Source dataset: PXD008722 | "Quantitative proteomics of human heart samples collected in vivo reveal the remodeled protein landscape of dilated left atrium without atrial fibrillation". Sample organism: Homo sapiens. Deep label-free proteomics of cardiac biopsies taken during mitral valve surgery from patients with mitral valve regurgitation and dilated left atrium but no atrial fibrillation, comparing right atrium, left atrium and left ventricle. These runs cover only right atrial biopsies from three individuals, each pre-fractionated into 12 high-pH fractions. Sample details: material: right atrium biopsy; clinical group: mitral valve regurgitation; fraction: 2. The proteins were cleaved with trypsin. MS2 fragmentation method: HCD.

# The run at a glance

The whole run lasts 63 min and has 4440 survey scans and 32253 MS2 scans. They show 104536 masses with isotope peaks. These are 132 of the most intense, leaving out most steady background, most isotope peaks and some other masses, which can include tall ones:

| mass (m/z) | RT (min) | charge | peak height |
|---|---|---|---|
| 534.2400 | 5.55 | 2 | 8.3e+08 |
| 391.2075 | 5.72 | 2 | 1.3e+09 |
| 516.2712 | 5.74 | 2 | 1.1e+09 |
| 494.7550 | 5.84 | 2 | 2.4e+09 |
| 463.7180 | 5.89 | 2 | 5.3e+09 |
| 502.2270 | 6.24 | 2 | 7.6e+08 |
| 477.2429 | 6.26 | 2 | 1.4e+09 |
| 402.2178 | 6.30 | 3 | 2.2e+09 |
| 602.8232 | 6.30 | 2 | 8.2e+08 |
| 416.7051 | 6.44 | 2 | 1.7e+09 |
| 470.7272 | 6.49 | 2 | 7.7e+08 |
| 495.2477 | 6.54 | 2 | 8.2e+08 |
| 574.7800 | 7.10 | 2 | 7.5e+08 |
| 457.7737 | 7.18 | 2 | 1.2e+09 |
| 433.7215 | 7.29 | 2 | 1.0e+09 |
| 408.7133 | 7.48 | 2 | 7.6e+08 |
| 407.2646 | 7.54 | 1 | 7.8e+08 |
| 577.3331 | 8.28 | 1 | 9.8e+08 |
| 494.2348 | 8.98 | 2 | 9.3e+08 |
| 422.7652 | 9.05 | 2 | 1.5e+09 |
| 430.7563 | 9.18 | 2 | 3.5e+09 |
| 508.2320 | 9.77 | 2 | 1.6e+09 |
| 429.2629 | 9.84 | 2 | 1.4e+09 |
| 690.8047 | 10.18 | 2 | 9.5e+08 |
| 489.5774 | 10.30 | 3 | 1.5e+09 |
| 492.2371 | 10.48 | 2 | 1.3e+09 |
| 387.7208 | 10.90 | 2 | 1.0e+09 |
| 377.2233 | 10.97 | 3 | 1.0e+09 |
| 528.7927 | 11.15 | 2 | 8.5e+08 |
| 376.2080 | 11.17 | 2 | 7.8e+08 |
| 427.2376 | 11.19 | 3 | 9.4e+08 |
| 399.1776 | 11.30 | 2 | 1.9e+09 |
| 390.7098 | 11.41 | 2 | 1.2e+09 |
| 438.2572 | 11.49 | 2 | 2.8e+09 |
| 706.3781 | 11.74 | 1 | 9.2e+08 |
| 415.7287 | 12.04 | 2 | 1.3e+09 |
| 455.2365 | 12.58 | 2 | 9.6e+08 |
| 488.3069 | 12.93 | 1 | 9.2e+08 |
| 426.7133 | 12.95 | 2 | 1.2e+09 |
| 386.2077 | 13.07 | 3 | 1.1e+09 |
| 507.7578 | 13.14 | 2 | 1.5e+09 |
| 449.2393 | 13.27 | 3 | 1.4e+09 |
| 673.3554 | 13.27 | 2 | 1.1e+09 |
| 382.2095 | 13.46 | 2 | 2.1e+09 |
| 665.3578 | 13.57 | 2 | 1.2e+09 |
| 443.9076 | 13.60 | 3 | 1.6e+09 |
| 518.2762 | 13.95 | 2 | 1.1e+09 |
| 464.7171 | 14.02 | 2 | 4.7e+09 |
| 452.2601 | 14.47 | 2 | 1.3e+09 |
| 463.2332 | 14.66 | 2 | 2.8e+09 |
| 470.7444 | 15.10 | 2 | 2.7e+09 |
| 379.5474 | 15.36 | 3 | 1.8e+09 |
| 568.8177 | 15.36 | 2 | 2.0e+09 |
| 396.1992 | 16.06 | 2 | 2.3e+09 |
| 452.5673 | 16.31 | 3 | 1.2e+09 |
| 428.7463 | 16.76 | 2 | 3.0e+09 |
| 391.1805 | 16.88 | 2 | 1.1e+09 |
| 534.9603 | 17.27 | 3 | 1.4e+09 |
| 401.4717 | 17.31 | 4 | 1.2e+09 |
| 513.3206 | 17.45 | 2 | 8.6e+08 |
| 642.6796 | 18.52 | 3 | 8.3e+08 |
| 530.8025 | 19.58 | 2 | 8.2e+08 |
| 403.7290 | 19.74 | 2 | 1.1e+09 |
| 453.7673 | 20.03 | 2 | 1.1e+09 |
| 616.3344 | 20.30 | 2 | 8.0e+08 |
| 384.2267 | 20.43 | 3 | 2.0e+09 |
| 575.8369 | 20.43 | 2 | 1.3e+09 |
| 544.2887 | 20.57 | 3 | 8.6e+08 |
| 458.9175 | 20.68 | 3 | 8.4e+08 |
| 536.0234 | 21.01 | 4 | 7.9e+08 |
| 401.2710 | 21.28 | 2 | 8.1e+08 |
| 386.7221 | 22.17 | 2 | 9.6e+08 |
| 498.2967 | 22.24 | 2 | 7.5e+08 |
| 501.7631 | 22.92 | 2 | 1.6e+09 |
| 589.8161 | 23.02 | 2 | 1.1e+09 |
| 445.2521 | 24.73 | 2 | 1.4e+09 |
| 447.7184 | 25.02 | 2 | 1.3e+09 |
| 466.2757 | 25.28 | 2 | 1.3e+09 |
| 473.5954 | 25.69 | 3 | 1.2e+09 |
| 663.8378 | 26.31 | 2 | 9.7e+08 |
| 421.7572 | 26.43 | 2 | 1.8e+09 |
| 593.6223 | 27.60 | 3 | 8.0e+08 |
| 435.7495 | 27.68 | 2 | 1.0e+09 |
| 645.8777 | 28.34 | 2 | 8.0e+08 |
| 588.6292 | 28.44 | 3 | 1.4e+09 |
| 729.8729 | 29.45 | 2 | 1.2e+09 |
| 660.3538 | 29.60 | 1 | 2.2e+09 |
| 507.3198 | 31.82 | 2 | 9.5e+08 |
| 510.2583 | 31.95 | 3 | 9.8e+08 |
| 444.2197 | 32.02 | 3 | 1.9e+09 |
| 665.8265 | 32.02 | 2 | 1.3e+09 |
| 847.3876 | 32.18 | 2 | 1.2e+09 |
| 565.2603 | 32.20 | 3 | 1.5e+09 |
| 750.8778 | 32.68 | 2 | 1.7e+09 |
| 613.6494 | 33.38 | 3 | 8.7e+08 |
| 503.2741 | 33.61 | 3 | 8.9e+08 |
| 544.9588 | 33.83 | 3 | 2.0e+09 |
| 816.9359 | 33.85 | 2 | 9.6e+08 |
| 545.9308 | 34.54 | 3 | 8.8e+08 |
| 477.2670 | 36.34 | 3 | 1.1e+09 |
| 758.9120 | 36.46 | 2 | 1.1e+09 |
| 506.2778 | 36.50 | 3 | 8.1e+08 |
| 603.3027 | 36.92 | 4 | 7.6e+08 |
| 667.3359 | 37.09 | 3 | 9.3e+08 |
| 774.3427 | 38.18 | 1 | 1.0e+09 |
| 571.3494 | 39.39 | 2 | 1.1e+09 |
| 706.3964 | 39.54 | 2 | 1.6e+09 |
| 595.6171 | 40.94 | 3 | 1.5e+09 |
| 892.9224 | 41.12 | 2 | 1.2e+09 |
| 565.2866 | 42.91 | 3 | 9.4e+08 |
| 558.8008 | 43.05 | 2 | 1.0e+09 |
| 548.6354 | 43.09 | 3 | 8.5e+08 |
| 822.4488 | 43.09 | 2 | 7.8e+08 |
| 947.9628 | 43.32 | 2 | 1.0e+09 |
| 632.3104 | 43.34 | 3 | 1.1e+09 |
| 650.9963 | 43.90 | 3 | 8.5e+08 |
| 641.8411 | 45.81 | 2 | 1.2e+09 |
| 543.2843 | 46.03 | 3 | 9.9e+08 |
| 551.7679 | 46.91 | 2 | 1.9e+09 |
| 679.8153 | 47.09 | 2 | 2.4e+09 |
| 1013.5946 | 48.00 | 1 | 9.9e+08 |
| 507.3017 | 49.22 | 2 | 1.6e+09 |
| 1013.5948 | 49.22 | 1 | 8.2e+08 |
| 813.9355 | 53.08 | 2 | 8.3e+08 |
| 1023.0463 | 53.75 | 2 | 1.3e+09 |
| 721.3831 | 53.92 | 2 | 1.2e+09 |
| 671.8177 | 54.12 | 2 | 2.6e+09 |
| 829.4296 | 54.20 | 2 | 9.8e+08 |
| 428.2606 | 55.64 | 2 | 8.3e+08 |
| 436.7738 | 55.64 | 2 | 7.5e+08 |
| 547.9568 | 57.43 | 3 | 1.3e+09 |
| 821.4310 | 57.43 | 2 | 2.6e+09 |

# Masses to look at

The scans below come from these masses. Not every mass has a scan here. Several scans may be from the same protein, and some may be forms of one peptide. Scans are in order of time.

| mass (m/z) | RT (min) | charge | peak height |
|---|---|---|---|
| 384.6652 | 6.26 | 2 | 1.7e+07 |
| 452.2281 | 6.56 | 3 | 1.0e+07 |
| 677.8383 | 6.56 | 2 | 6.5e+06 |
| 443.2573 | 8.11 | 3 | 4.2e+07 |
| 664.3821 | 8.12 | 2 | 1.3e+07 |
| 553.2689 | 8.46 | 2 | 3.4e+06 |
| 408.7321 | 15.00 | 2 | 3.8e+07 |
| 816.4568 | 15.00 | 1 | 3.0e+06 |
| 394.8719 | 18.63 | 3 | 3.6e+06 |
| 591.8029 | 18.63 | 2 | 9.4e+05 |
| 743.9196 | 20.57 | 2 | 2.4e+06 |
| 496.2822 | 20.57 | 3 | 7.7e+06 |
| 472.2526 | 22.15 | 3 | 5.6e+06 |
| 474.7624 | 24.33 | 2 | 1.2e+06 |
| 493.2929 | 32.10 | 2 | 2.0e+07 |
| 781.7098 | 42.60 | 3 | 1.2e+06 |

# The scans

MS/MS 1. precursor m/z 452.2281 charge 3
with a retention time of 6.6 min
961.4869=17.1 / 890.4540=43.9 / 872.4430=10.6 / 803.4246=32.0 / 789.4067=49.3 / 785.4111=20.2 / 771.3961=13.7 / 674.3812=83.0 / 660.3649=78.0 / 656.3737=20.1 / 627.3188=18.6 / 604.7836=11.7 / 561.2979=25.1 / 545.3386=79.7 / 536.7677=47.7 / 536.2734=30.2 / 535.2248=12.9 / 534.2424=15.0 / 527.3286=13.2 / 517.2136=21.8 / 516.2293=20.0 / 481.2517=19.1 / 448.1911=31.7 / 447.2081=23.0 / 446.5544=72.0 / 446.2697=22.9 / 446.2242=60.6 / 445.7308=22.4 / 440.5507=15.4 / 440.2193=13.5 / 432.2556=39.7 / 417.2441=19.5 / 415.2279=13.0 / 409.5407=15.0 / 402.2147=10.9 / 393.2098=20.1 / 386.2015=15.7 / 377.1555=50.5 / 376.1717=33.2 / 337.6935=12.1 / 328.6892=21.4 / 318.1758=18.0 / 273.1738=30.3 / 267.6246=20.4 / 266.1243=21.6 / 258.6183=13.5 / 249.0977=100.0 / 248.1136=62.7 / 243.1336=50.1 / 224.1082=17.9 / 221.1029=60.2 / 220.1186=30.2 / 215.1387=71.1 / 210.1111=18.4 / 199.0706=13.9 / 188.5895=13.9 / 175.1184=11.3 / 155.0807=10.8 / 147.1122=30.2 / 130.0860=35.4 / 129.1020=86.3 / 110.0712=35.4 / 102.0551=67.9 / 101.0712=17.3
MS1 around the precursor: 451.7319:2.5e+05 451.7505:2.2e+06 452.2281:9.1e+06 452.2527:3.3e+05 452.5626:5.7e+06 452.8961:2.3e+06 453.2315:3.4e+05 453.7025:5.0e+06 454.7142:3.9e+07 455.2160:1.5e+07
Candidates, best first:
- QHQASEEIREK (99%)
Peak labels:
m/z 101.0712: a1+
m/z 102.0551: immonium E
m/z 110.0712: immonium H
m/z 129.1020: y1-H2O+
m/z 130.0860: y1-NH3+
m/z 147.1122: y1+
m/z 188.5895: b3-H2O++
m/z 215.1387: EI-CO internal
m/z 224.1082: b4-H2O++
m/z 243.1336: EI internal
m/z 248.1136: b2-H2O+
m/z 249.0977: b2-NH3+
m/z 266.1243: b2+
m/z 267.6246: b5-H2O++
m/z 273.1738: y4++
m/z 328.6892: y5-H2O++
m/z 337.6935: y5++
m/z 376.1717: b3-H2O+
m/z 377.1555: b3-NH3+
m/z 393.2098: y6-H2O++
m/z 402.2147: y6++
m/z 409.5407: y10+++
m/z 415.2279: y3-NH3+
m/z 432.2556: y3+
m/z 445.7308: y7++
m/z 446.2242: precursor-H2O+++
m/z 446.5544: precursor-NH3+++
m/z 447.2081: b4-H2O+
m/z 448.1911: b4-NH3+
m/z 481.2517: y8++
m/z 527.3286: y4-H2O+
m/z 534.2424: b5-H2O+
m/z 535.2248: b5-NH3+
m/z 536.2734: y9-H2O++
m/z 536.7677: y9-NH3++
m/z 545.3386: y4+
m/z 604.7836: b10++
m/z 656.3737: y5-H2O+
m/z 674.3812: y5+
m/z 785.4111: y6-H2O+
m/z 803.4246: y6+
m/z 872.4430: y7-H2O+
m/z 890.4540: y7+
m/z 961.4869: y8+

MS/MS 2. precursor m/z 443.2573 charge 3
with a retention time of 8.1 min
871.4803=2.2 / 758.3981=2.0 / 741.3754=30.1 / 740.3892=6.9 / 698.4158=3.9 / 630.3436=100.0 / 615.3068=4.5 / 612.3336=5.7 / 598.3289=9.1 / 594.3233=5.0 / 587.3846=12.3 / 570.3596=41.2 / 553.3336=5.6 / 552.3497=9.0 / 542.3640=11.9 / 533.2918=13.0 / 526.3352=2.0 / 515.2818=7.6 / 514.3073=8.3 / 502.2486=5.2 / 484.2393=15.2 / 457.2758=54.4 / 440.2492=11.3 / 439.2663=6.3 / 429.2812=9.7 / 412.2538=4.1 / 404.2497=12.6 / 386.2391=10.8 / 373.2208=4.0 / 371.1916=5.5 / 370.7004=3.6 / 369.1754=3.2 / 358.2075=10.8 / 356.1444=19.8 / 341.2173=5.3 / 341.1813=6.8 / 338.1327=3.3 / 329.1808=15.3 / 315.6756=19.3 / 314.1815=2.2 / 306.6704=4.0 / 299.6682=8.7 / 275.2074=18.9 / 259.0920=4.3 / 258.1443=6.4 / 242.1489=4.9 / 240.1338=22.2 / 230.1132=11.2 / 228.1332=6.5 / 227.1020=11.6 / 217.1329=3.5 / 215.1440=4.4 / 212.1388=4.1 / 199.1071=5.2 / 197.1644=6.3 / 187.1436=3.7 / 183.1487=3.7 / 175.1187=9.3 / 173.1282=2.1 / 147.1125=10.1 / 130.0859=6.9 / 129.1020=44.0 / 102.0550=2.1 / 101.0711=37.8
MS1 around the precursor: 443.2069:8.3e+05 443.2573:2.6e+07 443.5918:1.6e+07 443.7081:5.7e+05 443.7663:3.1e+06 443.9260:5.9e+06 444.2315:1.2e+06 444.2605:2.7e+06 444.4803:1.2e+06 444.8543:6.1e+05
Candidates, best first:
- KTQVLQPEEKK (99%)
Peak labels:
m/z 101.0711: immonium Q
m/z 102.0550: immonium E
m/z 129.1020: y1-H2O+
m/z 130.0859: y1-NH3+
m/z 147.1125: y1+
m/z 199.1071: PE-CO internal
m/z 212.1388: b2-H2O+
m/z 227.1020: PE internal
m/z 228.1332: QV internal
m/z 230.1132: TQ internal
m/z 242.1489: LQ internal
m/z 258.1443: y4-H2O++
m/z 259.0920: EE internal
m/z 275.2074: y2+
m/z 306.6704: y5-H2O++
m/z 315.6756: y5++
m/z 329.1808: TQV internal
m/z 338.1327: PEE-H2O internal
m/z 341.1813: b3-NH3+
m/z 341.2173: QVL internal
m/z 356.1444: PEE internal
m/z 358.2075: b3+
m/z 370.7004: y6-H2O++
m/z 371.1916: y6-NH3++
m/z 386.2391: y3-H2O+
m/z 404.2497: y3+
m/z 429.2812: a4+
m/z 439.2663: b4-H2O+
m/z 440.2492: b4-NH3+
m/z 457.2758: b4+
m/z 484.2393: PEEK internal
m/z 515.2818: y4-H2O+
m/z 533.2918: y4+
m/z 542.3640: a5+
m/z 552.3497: b5-H2O+
m/z 553.3336: b5-NH3+
m/z 570.3596: b5+
m/z 612.3336: y5-H2O+
m/z 630.3436: y5+
m/z 698.4158: b6+
m/z 740.3892: y6-H2O+
m/z 741.3754: y6-NH3+
m/z 758.3981: y6+
m/z 871.4803: y7+

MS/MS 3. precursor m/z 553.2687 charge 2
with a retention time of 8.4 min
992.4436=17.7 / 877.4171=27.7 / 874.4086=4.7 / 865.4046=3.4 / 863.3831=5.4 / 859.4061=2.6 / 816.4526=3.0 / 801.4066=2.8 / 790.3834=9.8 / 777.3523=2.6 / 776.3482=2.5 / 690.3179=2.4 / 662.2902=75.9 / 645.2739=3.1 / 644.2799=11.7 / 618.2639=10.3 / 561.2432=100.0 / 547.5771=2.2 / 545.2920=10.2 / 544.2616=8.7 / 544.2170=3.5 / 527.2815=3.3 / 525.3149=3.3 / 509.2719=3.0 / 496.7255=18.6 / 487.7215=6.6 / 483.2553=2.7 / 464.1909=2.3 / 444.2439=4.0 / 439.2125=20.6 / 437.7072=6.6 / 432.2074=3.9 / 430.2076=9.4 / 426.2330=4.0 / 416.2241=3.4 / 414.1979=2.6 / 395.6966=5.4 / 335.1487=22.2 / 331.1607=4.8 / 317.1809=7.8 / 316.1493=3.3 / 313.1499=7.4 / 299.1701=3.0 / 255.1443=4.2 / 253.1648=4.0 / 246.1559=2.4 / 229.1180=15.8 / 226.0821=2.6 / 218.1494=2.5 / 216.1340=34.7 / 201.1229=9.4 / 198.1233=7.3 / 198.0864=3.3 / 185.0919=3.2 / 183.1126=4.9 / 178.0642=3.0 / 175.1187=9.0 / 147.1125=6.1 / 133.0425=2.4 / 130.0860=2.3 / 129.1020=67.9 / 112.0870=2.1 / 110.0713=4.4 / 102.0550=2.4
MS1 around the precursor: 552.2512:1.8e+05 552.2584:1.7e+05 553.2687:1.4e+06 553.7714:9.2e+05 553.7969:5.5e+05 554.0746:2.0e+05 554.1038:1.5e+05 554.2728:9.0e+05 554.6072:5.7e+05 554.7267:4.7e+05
Candidates, best first:
- IDSKTPEC[+57.0215]R (99%)
Peak labels:
m/z 102.0550: immonium E
m/z 112.0870: immonium R-NH3
m/z 133.0425: immonium C(cam)
m/z 175.1187: y1+
m/z 198.1233: SK-H2O internal
m/z 201.1229: a2+
m/z 216.1340: SK internal
m/z 229.1180: b2+
m/z 299.1701: SKT-H2O internal
m/z 313.1499: DSK-H2O internal
m/z 316.1493: b3+
m/z 317.1809: SKT internal
m/z 331.1607: DSK internal
m/z 335.1487: y2+
m/z 395.6966: y6++
m/z 426.2330: b4-H2O+
m/z 430.2076: y7-H2O++
m/z 432.2074: DSKT internal
m/z 439.2125: y7++
m/z 444.2439: b4+
m/z 464.1909: y3+
m/z 487.7215: y8-H2O++
m/z 496.7255: y8++
m/z 527.2815: b5-H2O+
m/z 544.2170: y4-NH3+
m/z 544.2616: precursor-H2O++
m/z 545.2920: b5+
m/z 561.2432: y4+
m/z 644.2799: y5-H2O+
m/z 662.2902: y5+
m/z 790.3834: y6+
m/z 859.4061: y7-H2O+
m/z 877.4171: y7+
m/z 992.4436: y8+

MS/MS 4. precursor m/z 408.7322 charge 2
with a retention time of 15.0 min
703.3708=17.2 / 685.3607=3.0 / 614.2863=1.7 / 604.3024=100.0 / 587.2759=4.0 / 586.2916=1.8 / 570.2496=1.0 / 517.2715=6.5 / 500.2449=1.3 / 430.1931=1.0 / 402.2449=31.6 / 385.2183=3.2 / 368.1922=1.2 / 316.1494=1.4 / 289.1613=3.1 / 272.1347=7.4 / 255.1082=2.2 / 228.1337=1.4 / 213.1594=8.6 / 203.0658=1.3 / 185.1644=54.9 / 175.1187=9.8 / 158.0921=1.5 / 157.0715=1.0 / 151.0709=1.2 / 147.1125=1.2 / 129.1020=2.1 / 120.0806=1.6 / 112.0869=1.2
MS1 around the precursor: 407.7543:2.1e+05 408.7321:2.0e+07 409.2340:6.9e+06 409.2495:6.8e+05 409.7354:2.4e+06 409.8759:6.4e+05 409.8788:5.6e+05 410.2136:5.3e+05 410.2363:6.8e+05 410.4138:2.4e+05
Candidates, best first:
- LVSDINR (99%)
Peak labels:
m/z 112.0869: immonium R-NH3
m/z 158.0921: y1-NH3+
m/z 175.1187: y1+
m/z 185.1644: a2+
m/z 203.0658: SD internal
m/z 213.1594: b2+
m/z 228.1337: IN internal
m/z 272.1347: y2-NH3+
m/z 289.1613: y2+
m/z 316.1494: SDI internal
m/z 385.2183: y3-NH3+
m/z 402.2449: y3+
m/z 430.1931: SDIN internal
m/z 500.2449: y4-NH3+
m/z 517.2715: y4+
m/z 586.2916: y5-H2O+
m/z 587.2759: y5-NH3+
m/z 604.3024: y5+
m/z 685.3607: y6-H2O+
m/z 703.3708: y6+

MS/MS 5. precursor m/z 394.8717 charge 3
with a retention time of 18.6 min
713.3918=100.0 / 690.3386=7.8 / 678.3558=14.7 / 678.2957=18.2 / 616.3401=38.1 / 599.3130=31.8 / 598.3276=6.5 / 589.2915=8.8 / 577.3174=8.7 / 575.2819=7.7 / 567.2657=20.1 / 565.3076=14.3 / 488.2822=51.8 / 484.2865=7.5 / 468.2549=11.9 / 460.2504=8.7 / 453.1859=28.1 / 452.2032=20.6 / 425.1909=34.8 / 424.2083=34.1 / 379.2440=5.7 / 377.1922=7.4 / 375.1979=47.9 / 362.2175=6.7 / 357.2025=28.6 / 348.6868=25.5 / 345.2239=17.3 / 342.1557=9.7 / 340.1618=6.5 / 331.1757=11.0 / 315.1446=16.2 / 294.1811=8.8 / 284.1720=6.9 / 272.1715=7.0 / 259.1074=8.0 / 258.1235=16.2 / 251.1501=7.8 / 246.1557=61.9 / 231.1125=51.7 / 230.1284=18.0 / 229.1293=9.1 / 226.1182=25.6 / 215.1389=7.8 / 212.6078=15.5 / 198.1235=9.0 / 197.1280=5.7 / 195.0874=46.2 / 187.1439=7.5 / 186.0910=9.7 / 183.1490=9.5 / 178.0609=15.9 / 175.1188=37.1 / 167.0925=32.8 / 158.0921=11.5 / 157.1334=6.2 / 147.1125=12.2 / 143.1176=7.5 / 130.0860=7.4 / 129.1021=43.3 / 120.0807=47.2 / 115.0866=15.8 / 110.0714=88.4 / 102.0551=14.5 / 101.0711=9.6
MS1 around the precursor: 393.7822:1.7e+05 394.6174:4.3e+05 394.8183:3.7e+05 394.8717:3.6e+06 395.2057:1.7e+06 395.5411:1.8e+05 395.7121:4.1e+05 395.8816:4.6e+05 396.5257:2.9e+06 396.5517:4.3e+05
Candidates, best first:
- QFGHPQIEAR (99%)
Peak labels:
m/z 101.0711: a1+
m/z 102.0551: immonium E
m/z 110.0714: immonium H
m/z 120.0807: immonium F
m/z 158.0921: y1-NH3+
m/z 167.0925: GH-CO internal
m/z 175.1188: y1+
m/z 195.0874: GH internal
m/z 198.1235: PQ-CO internal
m/z 226.1182: PQ internal
m/z 229.1293: y2-NH3+
m/z 246.1557: y2+
m/z 258.1235: b2-H2O+
m/z 259.1074: b2-NH3+
m/z 315.1446: b3-H2O+
m/z 342.1557: FGH internal
m/z 348.6868: y6-NH3++
m/z 357.2025: y6++
m/z 375.1979: y3+
m/z 452.2032: b4-H2O+
m/z 453.1859: b4-NH3+
m/z 488.2822: y4+
m/z 567.2657: b5+
m/z 598.3276: y5-H2O+
m/z 599.3130: y5-NH3+
m/z 616.3401: y5+
m/z 678.2957: b6-NH3+
m/z 713.3918: y6+

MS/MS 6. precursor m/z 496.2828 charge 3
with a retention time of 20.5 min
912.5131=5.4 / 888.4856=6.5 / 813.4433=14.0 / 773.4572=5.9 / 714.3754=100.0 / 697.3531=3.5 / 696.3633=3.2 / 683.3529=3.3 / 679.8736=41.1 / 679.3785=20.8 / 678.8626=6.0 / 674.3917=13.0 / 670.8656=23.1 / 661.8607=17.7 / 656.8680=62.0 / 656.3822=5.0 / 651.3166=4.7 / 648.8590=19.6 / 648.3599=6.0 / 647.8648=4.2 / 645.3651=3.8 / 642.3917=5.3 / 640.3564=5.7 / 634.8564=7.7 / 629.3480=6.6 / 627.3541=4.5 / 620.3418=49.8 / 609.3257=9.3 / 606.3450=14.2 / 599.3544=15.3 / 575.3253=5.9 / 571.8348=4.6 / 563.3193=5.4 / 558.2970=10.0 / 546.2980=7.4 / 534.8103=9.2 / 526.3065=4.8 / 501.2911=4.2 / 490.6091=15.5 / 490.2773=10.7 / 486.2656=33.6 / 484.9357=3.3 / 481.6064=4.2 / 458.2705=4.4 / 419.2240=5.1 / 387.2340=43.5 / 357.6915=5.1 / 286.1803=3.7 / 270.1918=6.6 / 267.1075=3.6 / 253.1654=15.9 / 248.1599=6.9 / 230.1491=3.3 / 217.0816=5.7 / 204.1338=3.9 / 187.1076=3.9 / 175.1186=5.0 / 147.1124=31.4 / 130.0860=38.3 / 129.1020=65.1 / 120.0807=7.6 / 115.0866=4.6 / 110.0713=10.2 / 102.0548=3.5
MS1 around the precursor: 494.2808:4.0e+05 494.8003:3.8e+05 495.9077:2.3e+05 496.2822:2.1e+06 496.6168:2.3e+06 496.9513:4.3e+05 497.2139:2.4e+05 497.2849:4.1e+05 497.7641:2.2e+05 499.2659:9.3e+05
Candidates, best first:
- LRSELDVVRGNTK (99%)
Peak labels:
m/z 102.0548: immonium E
m/z 129.1020: y1-H2O+
m/z 130.0860: y1-NH3+
m/z 147.1124: y1+
m/z 217.0816: SE internal
m/z 230.1491: y2-H2O+
m/z 248.1599: y2+
m/z 253.1654: b2-NH3+
m/z 270.1918: b2+
m/z 357.6915: b6++
m/z 387.2340: y7++
m/z 419.2240: y4+
m/z 458.2705: a4+
m/z 486.2656: b4+
m/z 490.2773: precursor-H2O+++
m/z 490.6091: precursor-NH3+++
m/z 501.2911: y9++
m/z 534.8103: b9++
m/z 558.2970: y5-NH3+
m/z 563.3193: b10++
m/z 575.3253: y5+
m/z 599.3544: b5+
m/z 609.3257: y11++
m/z 620.3418: b11++
m/z 656.3822: y6-H2O+
m/z 661.8607: b12-H2O++
m/z 670.8656: b12++
m/z 674.3917: y6+
m/z 678.8626: y12-NH3++
m/z 696.3633: b6-H2O+
m/z 697.3531: b6-NH3+
m/z 714.3754: b6+
m/z 773.4572: y7+
m/z 813.4433: b7+
m/z 888.4856: y8+
m/z 912.5131: b8+

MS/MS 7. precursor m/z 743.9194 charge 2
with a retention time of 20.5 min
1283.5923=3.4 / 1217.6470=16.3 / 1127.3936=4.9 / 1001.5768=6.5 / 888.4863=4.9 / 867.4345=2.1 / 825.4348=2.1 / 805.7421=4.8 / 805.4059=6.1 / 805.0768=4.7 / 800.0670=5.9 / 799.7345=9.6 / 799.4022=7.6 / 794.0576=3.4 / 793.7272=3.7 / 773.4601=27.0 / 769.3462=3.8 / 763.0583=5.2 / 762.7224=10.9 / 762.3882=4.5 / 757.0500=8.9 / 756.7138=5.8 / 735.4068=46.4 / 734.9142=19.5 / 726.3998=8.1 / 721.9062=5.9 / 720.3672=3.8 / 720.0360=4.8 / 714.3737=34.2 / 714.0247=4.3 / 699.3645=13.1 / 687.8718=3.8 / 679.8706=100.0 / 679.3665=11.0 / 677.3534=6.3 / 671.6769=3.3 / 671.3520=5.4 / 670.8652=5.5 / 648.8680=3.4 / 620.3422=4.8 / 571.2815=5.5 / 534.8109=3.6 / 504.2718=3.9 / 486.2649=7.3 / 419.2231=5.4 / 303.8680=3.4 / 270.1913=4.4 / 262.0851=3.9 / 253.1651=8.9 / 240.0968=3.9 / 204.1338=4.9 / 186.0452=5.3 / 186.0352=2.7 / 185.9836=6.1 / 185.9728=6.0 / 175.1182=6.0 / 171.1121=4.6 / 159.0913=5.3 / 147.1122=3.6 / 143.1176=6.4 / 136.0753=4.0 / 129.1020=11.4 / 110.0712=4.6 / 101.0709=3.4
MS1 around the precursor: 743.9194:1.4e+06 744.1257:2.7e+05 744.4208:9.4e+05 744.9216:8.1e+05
Same neutral mass as scan 6, at another charge and at about the same time. Shared peaks include that scan's b6+, b9++, b11++, b12++, y1+, y4+, y7+ and y8+.
Candidates, best first:
- LRSELDVVRGNTK (99%)
Peak labels:
m/z 129.1020: y1-H2O+
m/z 147.1122: y1+
m/z 253.1651: b2-NH3+
m/z 270.1913: b2+
m/z 419.2231: y4+
m/z 486.2649: b4+
m/z 534.8109: b9++
m/z 620.3422: b11++
m/z 670.8652: b12++
m/z 714.3737: b6+
m/z 734.9142: precursor-H2O++
m/z 735.4068: precursor-NH3++
m/z 773.4601: y7+
m/z 888.4863: y8+
m/z 1001.5768: y9+
m/z 1217.6470: y11+

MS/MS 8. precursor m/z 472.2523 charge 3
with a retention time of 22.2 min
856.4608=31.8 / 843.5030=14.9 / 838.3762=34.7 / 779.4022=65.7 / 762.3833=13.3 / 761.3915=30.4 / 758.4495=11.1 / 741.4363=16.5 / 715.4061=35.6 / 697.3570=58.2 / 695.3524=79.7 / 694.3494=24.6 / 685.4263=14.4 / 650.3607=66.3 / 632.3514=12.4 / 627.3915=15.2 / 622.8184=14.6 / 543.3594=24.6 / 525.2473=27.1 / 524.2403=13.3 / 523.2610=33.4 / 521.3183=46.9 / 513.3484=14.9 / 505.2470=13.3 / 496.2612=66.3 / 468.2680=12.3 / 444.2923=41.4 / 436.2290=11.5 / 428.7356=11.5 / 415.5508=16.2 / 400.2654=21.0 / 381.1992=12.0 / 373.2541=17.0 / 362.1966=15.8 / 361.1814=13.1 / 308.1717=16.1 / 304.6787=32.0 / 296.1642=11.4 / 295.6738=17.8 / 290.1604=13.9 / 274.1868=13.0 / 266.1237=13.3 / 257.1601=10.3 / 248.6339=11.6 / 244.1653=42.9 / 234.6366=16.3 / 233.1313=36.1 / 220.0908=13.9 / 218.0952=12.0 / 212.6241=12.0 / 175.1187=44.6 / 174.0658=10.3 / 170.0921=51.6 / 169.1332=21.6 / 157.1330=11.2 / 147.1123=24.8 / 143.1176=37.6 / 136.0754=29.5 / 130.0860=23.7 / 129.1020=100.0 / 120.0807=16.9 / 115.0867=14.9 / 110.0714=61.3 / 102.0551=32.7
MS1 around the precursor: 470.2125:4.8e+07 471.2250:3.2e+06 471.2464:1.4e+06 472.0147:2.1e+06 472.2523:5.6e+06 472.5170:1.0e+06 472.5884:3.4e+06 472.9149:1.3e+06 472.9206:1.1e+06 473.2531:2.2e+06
Candidates, best first:
- GLHQSIEEFRAK (99%)
Peak labels:
m/z 102.0551: immonium E
m/z 110.0714: immonium H
m/z 120.0807: immonium F
m/z 129.1020: y1-H2O+
m/z 130.0860: y1-NH3+
m/z 143.1176: a2+
m/z 147.1123: y1+
m/z 290.1604: b3-H2O+
m/z 308.1717: b3+
m/z 381.1992: y6-H2O++
m/z 415.5508: y10+++
m/z 436.2290: b4+
m/z 505.2470: b5-H2O+
m/z 521.3183: y4+
m/z 523.2610: b5+
m/z 622.8184: y10++
m/z 632.3514: y5-H2O+
m/z 650.3607: y5+
m/z 761.3915: y6-H2O+
m/z 762.3833: y6-NH3+
m/z 779.4022: y6+
Probable second peptide in the scan: M[+15.9949]IEAVDNNLRPK, charge 3, m/z 472.58; its peaks: y2+ 244.1653, y3+ 400.2654, y4+ 513.3484, y5+ 627.3915, y6+ 741.4363, y7+ 856.4608

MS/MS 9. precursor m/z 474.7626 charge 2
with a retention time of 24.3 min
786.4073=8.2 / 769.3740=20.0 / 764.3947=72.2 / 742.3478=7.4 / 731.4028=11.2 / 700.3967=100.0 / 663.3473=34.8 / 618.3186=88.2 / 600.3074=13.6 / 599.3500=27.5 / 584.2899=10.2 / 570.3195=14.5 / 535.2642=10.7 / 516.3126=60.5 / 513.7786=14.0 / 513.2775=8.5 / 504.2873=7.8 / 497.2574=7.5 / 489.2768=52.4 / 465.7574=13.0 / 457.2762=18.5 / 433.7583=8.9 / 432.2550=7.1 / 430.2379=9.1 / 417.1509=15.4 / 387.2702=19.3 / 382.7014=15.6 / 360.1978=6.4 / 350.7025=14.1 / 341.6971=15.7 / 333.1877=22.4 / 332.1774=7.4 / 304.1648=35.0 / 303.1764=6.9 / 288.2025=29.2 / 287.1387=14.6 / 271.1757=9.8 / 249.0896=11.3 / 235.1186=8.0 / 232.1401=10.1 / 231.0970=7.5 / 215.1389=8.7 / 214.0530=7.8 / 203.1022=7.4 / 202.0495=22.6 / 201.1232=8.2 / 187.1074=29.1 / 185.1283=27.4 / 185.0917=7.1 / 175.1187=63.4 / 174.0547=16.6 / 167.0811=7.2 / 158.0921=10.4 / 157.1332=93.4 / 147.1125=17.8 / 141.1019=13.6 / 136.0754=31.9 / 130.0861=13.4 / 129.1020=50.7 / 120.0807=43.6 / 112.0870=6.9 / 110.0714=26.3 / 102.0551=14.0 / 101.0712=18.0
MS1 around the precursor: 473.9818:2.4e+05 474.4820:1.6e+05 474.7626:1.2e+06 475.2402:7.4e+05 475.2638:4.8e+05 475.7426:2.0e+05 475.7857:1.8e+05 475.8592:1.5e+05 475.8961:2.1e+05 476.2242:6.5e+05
Candidates, best first:
- ALTM[+15.9949]EVIR (99%)
Peak labels:
m/z 102.0551: immonium E
m/z 112.0870: immonium R-NH3
m/z 157.1332: a2+
m/z 158.0921: y1-NH3+
m/z 175.1187: y1+
m/z 185.1283: b2+
m/z 271.1757: y2-NH3+
m/z 288.2025: y2+
m/z 332.1774: y5++
m/z 350.7025: y6-CH4SO++
m/z 382.7014: y6++
m/z 387.2702: y3+
m/z 430.2379: y7-H2O++
m/z 465.7574: precursor-H2O++
m/z 516.3126: y4+
m/z 599.3500: y5-CH4SO+
m/z 663.3473: y5+
m/z 700.3967: y6-CH4SO+
m/z 764.3947: y6+

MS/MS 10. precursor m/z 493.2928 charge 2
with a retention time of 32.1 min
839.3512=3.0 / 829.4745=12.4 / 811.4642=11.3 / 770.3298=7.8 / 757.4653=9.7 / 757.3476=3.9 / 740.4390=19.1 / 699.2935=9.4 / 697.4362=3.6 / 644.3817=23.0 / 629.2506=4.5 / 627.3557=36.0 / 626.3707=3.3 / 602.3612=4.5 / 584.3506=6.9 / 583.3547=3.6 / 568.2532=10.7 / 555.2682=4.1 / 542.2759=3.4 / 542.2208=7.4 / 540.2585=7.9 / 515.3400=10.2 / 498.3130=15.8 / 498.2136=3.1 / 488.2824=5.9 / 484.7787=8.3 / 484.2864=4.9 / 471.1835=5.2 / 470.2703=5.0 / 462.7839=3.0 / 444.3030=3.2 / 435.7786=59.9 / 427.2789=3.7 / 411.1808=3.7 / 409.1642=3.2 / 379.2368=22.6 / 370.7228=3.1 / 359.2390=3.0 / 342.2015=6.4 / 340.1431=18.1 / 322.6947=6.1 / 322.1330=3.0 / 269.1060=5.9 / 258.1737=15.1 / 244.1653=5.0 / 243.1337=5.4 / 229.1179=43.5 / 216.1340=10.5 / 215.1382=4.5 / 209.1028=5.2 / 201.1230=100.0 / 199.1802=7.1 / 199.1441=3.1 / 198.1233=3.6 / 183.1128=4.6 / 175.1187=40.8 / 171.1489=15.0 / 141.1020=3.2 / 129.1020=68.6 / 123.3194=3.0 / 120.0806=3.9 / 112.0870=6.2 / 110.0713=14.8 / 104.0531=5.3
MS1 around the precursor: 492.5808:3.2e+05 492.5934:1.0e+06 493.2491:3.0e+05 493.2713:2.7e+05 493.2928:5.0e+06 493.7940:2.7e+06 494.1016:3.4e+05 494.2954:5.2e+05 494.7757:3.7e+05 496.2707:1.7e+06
Candidates, best first:
- DLIEAIRR (85%)
Peak labels:
m/z 112.0870: immonium R-NH3
m/z 175.1187: y1+
m/z 201.1230: a2+
m/z 215.1382: IE-CO internal
m/z 229.1179: b2+
m/z 243.1337: IE internal
m/z 258.1737: y4++
m/z 322.6947: y5++
m/z 342.2015: b3+
m/z 370.7228: y6-NH3++
m/z 379.2368: y6++
m/z 427.2789: y3-NH3+
m/z 435.7786: y7++
m/z 444.3030: y3+
m/z 470.2703: EAIR internal
m/z 484.2864: precursor-H2O++
m/z 484.7787: precursor-NH3++
m/z 498.3130: y4-NH3+
m/z 515.3400: y4+
m/z 542.2759: b5+
m/z 626.3707: y5-H2O+
m/z 627.3557: y5-NH3+
m/z 644.3817: y5+
m/z 740.4390: y6-NH3+
m/z 757.4653: y6+
m/z 811.4642: b7+

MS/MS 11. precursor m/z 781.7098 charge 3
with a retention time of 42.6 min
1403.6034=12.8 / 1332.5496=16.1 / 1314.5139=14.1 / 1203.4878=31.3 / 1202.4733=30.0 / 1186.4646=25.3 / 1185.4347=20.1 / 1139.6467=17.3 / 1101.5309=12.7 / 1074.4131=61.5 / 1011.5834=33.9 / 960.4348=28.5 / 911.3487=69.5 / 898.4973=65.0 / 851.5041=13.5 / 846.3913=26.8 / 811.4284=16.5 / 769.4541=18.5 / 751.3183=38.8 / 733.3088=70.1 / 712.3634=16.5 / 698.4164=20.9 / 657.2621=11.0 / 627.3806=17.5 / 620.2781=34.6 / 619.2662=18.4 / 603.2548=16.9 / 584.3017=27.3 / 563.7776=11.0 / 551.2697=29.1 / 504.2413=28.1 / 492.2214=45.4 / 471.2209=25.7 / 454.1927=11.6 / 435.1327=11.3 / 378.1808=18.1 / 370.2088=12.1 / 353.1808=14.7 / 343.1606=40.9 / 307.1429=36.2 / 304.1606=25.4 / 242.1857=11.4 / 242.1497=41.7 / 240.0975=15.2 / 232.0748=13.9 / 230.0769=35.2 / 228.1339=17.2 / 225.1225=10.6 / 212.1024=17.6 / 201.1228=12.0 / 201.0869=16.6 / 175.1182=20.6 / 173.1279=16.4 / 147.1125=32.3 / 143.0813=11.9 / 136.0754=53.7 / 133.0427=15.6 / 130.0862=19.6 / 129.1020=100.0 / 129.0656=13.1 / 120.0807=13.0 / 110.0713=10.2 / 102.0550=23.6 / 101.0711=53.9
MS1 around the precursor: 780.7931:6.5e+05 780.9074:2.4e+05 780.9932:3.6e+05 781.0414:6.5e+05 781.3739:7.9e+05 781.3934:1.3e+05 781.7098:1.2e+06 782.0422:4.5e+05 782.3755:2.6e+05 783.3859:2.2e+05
Candidates, best first:
- IKVSQAAAELQQYC[+57.0215]MQNAC[+57.0215]K via the M+2 peak (99%)
Peak labels:
m/z 101.0711: immonium Q
m/z 102.0550: immonium E
m/z 129.1020: y1-H2O+
m/z 130.0862: y1-NH3+
m/z 133.0427: immonium C(cam)
m/z 136.0754: immonium Y
m/z 143.0813: AA internal
m/z 147.1125: y1+
m/z 201.0869: AE internal
m/z 232.0748: AC[+57.0215] internal
m/z 242.1497: LQ internal
m/z 242.1857: b2+
m/z 307.1429: y2+
m/z 343.1606: AAAE internal
m/z 370.2088: LQQ internal
m/z 378.1808: y3+
m/z 492.2214: y4+
m/z 603.2548: y5-NH3+
m/z 620.2781: y5+
m/z 627.3806: b6+
m/z 657.2621: y10-NH3++
m/z 698.4164: b7+
m/z 751.3183: y6+
m/z 769.4541: b8+
m/z 898.4973: b9+
m/z 911.3487: y7+
m/z 1011.5834: b10+
m/z 1074.4131: y8+
m/z 1139.6467: b11+
m/z 1185.4347: y9-NH3+
m/z 1202.4733: y9+

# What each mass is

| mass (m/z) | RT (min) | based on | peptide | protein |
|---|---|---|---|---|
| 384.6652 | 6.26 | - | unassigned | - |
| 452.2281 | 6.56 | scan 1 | QHQASEEIREK | SPTB |
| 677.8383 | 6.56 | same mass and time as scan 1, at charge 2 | QHQASEEIREK | SPTB |
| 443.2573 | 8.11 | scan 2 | KTQVLQPEEKK | AFG3L2 |
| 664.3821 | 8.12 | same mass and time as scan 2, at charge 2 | KTQVLQPEEKK | AFG3L2 |
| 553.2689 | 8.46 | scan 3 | IDSKTPEC[+57.0215]R | VTA1 |
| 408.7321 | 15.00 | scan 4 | LVSDINR | SPTB |
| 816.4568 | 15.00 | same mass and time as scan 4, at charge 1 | LVSDINR | SPTB |
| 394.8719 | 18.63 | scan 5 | QFGHPQIEAR | SPTB |
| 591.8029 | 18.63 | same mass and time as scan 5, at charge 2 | QFGHPQIEAR | SPTB |
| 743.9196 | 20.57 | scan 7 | LRSELDVVRGNTK | TOM1L2 |
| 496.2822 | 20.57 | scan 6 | LRSELDVVRGNTK | TOM1L2 |
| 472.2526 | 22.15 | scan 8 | GLHQSIEEFRAK | PLEC |
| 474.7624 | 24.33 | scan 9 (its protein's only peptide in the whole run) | ALTM[+15.9949]EVIR | NFKBIA (rests on one peptide) |
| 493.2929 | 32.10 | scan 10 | DLIEAIRR | - |
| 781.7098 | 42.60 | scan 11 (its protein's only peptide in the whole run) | IKVSQAAAELQQYC[+57.0215]MQNAC[+57.0215]K via the M+2 peak | GNG10 (rests on one peptide) |

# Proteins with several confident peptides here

- Scans 1, 4 and 5: 3 peptides of Spectrin beta chain, erythrocytic (SPTB, P11277). These scans cover residues 388-394, 708-717 and 1973-1983 of its 2137 residues.